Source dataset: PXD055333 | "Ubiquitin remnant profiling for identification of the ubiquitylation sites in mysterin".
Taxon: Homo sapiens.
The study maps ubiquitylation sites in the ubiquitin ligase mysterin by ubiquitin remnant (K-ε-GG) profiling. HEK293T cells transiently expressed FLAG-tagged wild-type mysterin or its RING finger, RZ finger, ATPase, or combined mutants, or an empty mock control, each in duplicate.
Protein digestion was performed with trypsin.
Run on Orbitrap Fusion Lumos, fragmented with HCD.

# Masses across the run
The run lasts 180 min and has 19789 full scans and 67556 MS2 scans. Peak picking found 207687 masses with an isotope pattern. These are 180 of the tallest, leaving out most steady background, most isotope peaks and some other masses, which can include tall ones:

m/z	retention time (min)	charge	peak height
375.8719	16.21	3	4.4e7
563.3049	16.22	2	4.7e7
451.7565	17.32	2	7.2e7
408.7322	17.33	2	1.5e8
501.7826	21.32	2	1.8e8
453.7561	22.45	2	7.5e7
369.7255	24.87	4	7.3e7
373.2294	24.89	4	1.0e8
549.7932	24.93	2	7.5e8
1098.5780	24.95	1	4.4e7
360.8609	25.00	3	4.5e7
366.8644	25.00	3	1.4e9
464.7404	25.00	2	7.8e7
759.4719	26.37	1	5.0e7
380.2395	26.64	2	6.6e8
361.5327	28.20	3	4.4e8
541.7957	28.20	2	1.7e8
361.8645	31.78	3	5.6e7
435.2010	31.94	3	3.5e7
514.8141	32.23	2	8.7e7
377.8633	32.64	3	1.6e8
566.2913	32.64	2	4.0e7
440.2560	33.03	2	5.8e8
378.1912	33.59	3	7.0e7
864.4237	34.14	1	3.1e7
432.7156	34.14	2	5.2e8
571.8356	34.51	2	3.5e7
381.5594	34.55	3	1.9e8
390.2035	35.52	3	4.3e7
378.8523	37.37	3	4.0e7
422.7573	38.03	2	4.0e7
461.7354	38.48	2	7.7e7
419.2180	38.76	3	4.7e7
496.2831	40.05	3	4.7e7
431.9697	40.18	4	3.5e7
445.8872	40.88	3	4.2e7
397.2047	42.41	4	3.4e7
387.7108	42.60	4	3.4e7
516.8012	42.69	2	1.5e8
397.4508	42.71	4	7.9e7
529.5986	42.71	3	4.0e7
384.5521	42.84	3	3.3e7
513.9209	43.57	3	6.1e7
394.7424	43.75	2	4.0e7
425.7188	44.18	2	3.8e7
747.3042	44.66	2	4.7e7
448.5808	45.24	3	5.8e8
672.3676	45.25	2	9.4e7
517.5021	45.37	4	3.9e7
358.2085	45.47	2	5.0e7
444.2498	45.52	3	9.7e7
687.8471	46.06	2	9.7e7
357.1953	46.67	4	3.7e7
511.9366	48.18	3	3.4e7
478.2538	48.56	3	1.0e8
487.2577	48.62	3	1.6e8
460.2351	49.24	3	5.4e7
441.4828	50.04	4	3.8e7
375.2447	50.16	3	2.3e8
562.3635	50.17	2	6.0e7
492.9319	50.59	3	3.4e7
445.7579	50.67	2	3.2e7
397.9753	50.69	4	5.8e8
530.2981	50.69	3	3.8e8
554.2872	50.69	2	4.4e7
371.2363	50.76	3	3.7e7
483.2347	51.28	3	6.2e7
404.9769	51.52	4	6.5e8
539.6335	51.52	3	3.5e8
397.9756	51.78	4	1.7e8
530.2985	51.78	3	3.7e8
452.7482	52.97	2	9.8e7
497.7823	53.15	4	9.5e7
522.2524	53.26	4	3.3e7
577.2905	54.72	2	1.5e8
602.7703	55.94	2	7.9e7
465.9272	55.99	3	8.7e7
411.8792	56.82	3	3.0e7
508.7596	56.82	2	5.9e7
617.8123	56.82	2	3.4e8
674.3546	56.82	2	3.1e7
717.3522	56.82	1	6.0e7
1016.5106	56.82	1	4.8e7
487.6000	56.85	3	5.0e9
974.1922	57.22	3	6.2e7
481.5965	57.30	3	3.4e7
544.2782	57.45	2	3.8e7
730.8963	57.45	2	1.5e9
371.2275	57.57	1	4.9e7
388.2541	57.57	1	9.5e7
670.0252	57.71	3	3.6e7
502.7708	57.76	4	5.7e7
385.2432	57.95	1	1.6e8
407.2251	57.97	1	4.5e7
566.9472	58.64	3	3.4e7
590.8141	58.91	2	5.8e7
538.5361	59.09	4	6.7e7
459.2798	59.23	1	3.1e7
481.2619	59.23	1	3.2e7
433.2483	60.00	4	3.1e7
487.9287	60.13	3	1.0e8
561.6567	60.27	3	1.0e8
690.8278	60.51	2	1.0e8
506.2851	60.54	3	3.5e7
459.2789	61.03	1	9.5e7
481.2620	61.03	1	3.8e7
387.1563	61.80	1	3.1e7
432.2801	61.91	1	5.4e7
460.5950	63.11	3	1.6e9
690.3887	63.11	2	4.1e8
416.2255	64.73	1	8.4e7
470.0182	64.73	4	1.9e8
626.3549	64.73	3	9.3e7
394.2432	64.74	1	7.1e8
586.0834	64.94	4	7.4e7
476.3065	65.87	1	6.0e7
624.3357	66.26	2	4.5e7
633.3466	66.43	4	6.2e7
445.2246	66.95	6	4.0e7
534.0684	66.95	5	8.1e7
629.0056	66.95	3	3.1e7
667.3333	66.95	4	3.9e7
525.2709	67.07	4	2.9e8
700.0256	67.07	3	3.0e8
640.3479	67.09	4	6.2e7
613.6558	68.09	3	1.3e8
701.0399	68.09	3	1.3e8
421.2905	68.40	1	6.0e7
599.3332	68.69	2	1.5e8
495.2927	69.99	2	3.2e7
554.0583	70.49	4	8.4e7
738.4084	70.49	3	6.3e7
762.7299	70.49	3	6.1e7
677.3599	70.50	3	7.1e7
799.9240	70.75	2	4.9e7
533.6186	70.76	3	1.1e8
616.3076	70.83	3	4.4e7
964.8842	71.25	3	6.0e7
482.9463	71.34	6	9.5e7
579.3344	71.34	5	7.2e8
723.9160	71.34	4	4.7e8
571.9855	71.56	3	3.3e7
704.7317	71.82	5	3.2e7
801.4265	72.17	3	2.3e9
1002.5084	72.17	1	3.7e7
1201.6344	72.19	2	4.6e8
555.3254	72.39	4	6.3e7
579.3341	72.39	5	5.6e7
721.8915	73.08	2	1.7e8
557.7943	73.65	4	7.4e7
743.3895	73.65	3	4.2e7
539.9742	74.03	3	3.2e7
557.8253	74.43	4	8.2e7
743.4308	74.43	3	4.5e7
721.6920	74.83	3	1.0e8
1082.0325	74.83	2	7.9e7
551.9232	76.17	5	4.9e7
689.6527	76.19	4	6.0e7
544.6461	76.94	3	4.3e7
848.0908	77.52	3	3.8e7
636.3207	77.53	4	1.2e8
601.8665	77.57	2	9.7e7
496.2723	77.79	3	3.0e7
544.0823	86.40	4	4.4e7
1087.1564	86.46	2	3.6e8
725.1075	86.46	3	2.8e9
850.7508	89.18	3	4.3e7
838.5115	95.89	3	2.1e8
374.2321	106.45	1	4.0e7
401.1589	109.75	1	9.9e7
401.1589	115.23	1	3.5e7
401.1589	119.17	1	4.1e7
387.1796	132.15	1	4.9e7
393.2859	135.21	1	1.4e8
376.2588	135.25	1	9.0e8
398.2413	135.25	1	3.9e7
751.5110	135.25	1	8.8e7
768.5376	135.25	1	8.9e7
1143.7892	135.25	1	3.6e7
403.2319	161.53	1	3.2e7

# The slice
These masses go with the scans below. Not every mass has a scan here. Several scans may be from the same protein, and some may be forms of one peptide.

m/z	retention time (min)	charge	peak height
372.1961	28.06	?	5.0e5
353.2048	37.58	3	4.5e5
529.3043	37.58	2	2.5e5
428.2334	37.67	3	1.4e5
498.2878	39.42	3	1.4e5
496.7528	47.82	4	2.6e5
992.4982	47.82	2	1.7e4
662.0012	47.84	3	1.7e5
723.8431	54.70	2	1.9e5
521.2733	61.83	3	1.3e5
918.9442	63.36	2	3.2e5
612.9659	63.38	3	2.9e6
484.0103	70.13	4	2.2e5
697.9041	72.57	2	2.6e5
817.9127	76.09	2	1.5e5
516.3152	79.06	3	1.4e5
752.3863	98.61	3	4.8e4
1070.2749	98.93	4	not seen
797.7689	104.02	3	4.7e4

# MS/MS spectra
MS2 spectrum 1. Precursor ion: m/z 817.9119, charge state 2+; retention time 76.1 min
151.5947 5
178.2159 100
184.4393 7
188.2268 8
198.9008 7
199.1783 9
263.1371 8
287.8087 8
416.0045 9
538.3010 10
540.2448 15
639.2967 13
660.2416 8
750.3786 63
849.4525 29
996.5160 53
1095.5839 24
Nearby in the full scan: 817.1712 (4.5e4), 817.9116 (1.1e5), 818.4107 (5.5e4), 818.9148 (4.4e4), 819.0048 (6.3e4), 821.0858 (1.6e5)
Assigned peaks: 538.3010: y4, 750.3786: y6, 849.4525: y7, 996.5160: y8, 1095.5839: y9, 540.2448: b4
Interpretation: [-17.0265]-QDK[+114.0429]AVFVPDIYSR 90%
Protein: E3 UFM1-protein ligase 1 (UFL1, O94874)

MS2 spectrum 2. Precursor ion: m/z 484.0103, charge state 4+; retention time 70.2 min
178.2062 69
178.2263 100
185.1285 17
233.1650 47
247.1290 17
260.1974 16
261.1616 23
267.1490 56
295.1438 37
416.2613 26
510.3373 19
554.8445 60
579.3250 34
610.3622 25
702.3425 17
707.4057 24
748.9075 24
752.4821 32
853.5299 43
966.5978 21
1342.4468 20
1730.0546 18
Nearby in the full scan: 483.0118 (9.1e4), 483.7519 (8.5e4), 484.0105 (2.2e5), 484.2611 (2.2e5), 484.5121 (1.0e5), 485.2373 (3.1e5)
Assigned peaks: 260.1974: y2, 510.3373: y4, 752.4821: y5, 853.5299: y6, 966.5978: y7, 554.8445: y9^2, 295.1438: b2, 610.3622: y10-NH3^2, 267.1490: a2, 185.1285: AL internal
Interpretation: FFADDTQAALTK[+114.0429]HLLK 90%
Protein: E3 UFM1-protein ligase 1 (UFL1, O94874)

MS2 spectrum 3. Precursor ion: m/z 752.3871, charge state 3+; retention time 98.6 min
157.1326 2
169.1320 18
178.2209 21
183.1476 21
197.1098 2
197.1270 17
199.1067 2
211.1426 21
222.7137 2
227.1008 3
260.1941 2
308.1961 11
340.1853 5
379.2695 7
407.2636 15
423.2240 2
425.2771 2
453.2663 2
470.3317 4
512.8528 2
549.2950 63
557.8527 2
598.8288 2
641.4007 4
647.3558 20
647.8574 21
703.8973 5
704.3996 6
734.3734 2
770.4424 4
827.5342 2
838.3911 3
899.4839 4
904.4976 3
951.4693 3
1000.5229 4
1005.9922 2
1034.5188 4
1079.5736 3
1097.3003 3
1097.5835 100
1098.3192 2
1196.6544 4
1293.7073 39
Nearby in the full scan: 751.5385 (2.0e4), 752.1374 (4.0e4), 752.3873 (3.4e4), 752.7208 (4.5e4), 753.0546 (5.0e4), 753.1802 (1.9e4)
Assigned peaks: 260.1941: y2, 1097.5835: y9, 549.2950: y9^2, 1196.6544: y10, 598.8288: y10^2, 1293.7073: y11, 647.3558: y11^2, 1079.5736: y9-H2O, 169.1320: PV-CO internal, 197.1270: PV internal, 647.8574: y11^2 13C
Interpretation: AEKEM[+15.9949]KNNPVHLITEEDLK selected as M+1 45%
Protein: E3 UFM1-protein ligase 1 (UFL1, O94874), if the peptide is right

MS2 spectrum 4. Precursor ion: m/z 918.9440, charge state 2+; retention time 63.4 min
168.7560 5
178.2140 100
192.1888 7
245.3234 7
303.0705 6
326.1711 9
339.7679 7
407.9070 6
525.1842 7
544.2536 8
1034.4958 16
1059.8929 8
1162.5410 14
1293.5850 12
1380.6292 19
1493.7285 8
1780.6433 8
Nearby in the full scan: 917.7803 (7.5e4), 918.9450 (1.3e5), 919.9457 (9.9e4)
Assigned peaks: 1034.4958: y7, 1162.5410: y8, 1293.5850: y9, 1380.6292: y10, 1493.7285: y11, 326.1711: b3-H2O
Interpretation: LTELSMQDEELMK[+114.0429]R 90%
Protein: Mitochondrial import inner membrane translocase subunit Tim10 (TIMM10, P62072)

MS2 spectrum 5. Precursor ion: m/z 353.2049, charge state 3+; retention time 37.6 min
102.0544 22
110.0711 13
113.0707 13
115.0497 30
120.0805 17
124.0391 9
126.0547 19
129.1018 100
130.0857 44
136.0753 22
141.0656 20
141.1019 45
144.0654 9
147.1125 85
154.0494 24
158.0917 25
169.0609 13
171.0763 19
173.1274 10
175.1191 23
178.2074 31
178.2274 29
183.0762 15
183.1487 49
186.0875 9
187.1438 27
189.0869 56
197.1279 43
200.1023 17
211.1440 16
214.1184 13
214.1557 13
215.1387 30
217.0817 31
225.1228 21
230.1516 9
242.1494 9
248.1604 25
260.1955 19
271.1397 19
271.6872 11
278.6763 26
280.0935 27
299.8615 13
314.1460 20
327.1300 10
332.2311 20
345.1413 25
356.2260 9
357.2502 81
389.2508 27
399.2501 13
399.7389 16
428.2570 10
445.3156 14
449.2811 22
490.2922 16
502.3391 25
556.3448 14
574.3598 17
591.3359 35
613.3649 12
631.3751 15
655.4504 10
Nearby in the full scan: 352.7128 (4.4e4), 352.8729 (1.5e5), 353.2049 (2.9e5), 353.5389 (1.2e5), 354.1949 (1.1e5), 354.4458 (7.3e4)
Assigned peaks: 147.1125: y1, 389.2508: y2, 502.3391: y3, 631.3751: y4, 186.0875: b2, 314.1460: b3, 129.1018: y1-H2O, 130.0857: y1-NH3, 613.3649: y4-H2O, 169.0609: b2-NH3, 158.0917: a2, 102.0544: E immonium
Interpretation: NAQLELK[+114.0429]K 99%
Protein: DnaJ homolog subfamily C member 7 (DNAJC7, Q99615)

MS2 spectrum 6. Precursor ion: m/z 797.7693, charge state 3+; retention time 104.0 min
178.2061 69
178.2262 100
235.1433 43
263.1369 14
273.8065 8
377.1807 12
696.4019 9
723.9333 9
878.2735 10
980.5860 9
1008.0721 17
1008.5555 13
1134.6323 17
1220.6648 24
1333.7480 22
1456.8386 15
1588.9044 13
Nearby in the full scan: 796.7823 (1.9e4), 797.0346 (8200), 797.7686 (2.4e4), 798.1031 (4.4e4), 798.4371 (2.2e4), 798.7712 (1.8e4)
Assigned peaks: 1220.6648: y10, 1333.7480: y11, 723.9333: y12^2, 1588.9044: y14, 1008.0721: y18^2, 263.1369: b2, 377.1807: b3, 235.1433: a2
Interpretation: YVNPETVAALLSGK[+114.0429]FQGLIEK 45%; else YVNPETVAALLSGKFQGLIEK[+114.0429] 45%
The fragments leave the site open.
Protein: M-phase inducer phosphatase 3 (CDC25C, P30307)

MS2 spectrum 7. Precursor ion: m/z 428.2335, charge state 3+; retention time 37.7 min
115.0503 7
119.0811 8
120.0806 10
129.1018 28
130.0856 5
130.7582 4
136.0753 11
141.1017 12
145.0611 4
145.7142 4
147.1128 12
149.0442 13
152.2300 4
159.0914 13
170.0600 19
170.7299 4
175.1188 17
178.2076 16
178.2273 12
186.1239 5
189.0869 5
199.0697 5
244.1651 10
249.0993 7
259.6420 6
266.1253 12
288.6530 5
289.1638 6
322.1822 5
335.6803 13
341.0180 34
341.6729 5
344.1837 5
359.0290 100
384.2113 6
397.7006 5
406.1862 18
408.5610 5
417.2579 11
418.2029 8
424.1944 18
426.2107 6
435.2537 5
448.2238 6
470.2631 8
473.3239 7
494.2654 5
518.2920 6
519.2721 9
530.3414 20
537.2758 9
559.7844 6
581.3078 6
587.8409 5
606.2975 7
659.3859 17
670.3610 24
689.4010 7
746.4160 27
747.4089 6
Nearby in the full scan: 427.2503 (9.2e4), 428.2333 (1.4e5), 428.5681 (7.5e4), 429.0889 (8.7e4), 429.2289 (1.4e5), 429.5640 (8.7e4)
Assigned peaks: 175.1188: y1, 417.2579: y2, 530.3414: y3, 659.3859: y4, 746.4160: y5, 266.1253: b2, 424.1944: b4, 537.2758: b5, 249.0993: b2-NH3, 406.1862: b4-H2O, 519.2721: b5-H2O, 606.2975: b6-H2O
Interpretation: HQASISELK[+114.0429]R 99%
Protein: Band 4.1-like protein 2 (EPB41L2, O43491)

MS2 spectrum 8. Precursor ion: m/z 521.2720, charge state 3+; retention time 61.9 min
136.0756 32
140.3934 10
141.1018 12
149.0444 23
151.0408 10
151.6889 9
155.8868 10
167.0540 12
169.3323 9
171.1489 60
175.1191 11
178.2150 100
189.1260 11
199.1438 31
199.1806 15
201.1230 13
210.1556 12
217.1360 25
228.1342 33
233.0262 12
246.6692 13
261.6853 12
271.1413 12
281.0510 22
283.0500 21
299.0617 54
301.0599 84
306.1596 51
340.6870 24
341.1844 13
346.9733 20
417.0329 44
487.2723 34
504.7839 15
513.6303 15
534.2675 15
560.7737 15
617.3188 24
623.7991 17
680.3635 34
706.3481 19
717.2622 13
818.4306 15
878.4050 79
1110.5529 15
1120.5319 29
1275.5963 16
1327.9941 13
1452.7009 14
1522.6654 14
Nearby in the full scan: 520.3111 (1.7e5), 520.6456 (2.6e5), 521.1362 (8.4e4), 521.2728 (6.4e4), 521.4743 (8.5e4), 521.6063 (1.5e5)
Assigned peaks: no ion series assigned
Interpretation: unidentified

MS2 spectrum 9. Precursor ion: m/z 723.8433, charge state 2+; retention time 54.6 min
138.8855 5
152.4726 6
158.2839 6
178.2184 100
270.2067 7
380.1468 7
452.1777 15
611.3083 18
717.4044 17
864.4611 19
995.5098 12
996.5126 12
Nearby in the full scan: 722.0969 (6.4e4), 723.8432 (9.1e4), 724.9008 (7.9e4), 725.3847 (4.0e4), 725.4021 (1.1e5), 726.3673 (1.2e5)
Assigned peaks: 717.4044: y5, 864.4611: y6, 995.5098: y7, 611.3083: y9^2, 452.1777: b4, 996.5126: y7 13C
Interpretation: [-17.0265]-QNPEMFK[+114.0429]QTAR 90%
Protein: Ubiquitin-conjugating enzyme E2 K (UBE2K, P61086)

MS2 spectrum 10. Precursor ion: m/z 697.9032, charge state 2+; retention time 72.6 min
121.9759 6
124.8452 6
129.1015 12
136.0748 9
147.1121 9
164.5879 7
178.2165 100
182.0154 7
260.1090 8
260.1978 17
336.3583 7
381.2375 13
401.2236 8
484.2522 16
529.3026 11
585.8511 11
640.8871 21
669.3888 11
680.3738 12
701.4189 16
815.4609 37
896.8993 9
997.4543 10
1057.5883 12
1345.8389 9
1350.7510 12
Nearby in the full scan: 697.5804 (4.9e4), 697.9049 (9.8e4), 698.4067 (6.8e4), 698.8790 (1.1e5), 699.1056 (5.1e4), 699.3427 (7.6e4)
Assigned peaks: 147.1121: y1, 260.1978: y2, 701.4189: y6, 815.4609: y7, 1057.5883: y8, 529.3026: y8^2, 585.8511: y9^2, 129.1015: y1-H2O
Interpretation: [-17.0265]-QLLK[+114.0429]NAQLELK 99%
Protein: DnaJ homolog subfamily C member 7 (DNAJC7, Q99615)

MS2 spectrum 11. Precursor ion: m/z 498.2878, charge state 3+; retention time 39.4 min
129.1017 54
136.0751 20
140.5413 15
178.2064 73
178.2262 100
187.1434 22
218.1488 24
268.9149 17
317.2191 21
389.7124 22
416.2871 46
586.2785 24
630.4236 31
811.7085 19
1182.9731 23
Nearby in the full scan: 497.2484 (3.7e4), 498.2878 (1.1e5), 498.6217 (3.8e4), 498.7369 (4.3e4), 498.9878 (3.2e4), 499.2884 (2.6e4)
Assigned peaks: 218.1488: y2, 317.2191: y3, 416.2871: y4, 630.4236: y6, 129.1017: y1-H2O, 136.0751: Y immonium
Interpretation: K[+114.0429]QK[+114.0429]SYTLVVAK 35%
Protein: Band 4.1-like protein 2 (EPB41L2, O43491), if the peptide is right

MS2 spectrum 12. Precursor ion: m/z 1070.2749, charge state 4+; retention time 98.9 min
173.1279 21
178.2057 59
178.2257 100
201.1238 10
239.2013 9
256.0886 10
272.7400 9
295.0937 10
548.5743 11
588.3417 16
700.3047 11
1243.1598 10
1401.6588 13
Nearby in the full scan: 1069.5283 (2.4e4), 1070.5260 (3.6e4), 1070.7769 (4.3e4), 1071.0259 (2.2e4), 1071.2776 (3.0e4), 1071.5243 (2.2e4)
Assigned peaks: 588.3417: y6, 1401.6588: y25^2, 201.1238: b2, 173.1279: a2
Interpretation: TVSLC[+57.0215]DITITQMLEEDSNQGHLIGDFSK[+114.0429]VC[+57.0215]ALPTVSGK 60%
Protein: M-phase inducer phosphatase 3 (CDC25C, P30307), if the peptide is right

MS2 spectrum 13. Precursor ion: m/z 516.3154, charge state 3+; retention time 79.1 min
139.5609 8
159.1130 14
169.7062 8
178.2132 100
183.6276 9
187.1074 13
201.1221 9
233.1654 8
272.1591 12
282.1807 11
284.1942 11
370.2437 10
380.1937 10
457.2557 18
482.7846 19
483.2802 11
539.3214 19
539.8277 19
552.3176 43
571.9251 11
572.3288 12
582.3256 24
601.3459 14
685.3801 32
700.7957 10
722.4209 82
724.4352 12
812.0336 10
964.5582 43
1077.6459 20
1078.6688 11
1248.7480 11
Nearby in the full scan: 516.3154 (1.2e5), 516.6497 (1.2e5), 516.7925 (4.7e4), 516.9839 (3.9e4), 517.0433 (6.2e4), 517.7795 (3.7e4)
Assigned peaks: 552.3176: y4, 722.4209: y6, 964.5582: y7, 482.7846: y7^2, 1077.6459: y8, 539.3214: y8^2, 724.4352: y12^2, 187.1074: b2, 282.1807: b3-H2O, 1078.6688: b10-H2O, 539.8277: b10-H2O^2, 159.1130: a2, 201.1221: SI internal, 272.1591: SIA internal
Interpretation: VSIAVIK[+114.0429]GLTYLR 99%
Protein: Dual specificity mitogen-activated protein kinase kinase 1 (MAP2K1, Q02750)

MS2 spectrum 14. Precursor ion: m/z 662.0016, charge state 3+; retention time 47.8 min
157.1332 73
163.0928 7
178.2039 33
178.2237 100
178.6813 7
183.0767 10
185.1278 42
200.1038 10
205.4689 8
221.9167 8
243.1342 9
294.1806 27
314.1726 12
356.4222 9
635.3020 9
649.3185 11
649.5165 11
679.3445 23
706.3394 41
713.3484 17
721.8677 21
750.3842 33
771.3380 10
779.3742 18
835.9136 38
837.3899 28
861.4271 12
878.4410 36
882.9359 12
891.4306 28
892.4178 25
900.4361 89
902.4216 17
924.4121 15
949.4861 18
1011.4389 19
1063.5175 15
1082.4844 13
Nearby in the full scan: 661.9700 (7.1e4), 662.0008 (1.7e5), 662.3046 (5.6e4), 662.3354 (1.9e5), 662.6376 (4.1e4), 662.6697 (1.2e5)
Assigned peaks: 294.1806: y2, 750.3842: y6, 878.4410: y7, 949.4861: y8, 1063.5175: y9, 721.8677: y11^2, 779.3742: y12^2, 835.9136: y13^2, 900.4361: y14^2, 185.1278: b2, 314.1726: b3, 679.3445: b6, 861.4271: y7-NH3, 713.3484: y11-NH3^2, 891.4306: y14-H2O^2, 837.3899: b14-NH3^2, 157.1332: a2, 200.1038: AQ internal, 243.1342: LE internal
Interpretation: ALELDHK[+114.0429]NAQAQQEFK 99%
Protein: DnaJ homolog subfamily C member 7 (DNAJC7, Q99615)

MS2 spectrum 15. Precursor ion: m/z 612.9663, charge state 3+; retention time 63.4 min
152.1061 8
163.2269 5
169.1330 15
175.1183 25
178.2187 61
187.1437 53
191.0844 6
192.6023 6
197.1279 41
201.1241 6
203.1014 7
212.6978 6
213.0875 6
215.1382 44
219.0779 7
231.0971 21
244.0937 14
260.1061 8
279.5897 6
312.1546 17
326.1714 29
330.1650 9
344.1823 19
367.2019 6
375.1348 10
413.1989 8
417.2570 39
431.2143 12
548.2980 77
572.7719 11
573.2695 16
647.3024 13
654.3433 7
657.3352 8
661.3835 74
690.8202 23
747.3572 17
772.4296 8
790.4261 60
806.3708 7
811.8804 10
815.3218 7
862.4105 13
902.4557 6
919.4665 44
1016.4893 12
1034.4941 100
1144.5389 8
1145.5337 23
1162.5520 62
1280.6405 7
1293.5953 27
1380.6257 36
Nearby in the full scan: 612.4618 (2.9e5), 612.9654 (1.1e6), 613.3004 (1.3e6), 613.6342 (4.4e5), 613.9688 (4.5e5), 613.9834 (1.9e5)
Same neutral mass as scan 4, in a different charge state and at about the same time. Recurring here: that scan's y7, y8, y9 and y10.
Assigned peaks: 175.1183: y1, 417.2570: y2, 548.2980: y3, 661.3835: y4, 790.4261: y5, 919.4665: y6, 1034.4941: y7, 1162.5520: y8, 1293.5953: y9, 647.3024: y9^2, 1380.6257: y10, 690.8202: y10^2, 747.3572: y11^2, 811.8804: y12^2, 862.4105: y13^2, 215.1382: b2, 344.1823: b3, 1016.4893: y7-H2O, 1144.5389: y8-H2O, 1145.5337: y8-NH3, 572.7719: y8-H2O^2, 573.2695: y8-NH3^2, 197.1279: b2-H2O, 326.1714: b3-H2O, 657.3352: b6-H2O, 187.1437: a2, 191.0844: SM-CO internal, 201.1241: LS internal, 203.1014: TE-CO internal, 213.0875: TE-H2O internal, 219.0779: SM internal, 231.0971: TE internal, 244.0937: QD internal, 260.1061: MQ internal, 312.1546: ELS-H2O internal, 330.1650: ELS internal, 375.1348: MQD internal, 431.2143: TELS internal
Interpretation: LTELSMQDEELMK[+114.0429]R 99%
Protein: Mitochondrial import inner membrane translocase subunit Tim10 (TIMM10, P62072)

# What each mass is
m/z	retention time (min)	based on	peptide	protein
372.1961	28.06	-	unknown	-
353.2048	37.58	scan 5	NAQLELK[+114.0429]K	DNAJC7
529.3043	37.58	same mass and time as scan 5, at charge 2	NAQLELK[+114.0429]K	DNAJC7
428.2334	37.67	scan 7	HQASISELK[+114.0429]R	EPB41L2
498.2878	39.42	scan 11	K[+114.0429]QK[+114.0429]SYTLVVAK (only a guess)	EPB41L2, if the peptide is right
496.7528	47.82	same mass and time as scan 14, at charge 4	ALELDHK[+114.0429]NAQAQQEFK	DNAJC7
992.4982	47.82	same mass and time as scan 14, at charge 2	ALELDHK[+114.0429]NAQAQQEFK	DNAJC7
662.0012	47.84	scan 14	ALELDHK[+114.0429]NAQAQQEFK	DNAJC7
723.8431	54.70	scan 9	[-17.0265]-QNPEMFK[+114.0429]QTAR	UBE2K
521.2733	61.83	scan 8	unknown	-
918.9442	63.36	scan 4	LTELSMQDEELMK[+114.0429]R	TIMM10
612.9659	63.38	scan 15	LTELSMQDEELMK[+114.0429]R	TIMM10
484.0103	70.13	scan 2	FFADDTQAALTK[+114.0429]HLLK	UFL1
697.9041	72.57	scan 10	[-17.0265]-QLLK[+114.0429]NAQLELK	DNAJC7
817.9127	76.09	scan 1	[-17.0265]-QDK[+114.0429]AVFVPDIYSR	UFL1
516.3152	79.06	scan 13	VSIAVIK[+114.0429]GLTYLR	MAP2K1
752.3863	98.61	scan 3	AEKEM[+15.9949]KNNPVHLITEEDLK selected as M+1 (only a guess)	UFL1, if the peptide is right
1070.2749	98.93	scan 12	TVSLC[+57.0215]DITITQMLEEDSNQGHLIGDFSK[+114.0429]VC[+57.0215]ALPTVSGK (uncertain)	CDC25C, if the peptide is right
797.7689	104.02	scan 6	YVNPETVAALLSGK[+114.0429]FQGLIEK (site uncertain)	CDC25C

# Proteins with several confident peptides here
- Scans 1 and 2: 2 peptides of E3 UFM1-protein ligase 1 (UFL1, O94874). These scans cover residues 239-251 and 560-575 of its 794 residues. Scan 3 may belong here too.
- Scans 5, 10 and 14: 3 peptides of DnaJ homolog subfamily C member 7 (DNAJC7, Q99615). These scans cover residues 122-137 and 365-376 of its 494 residues.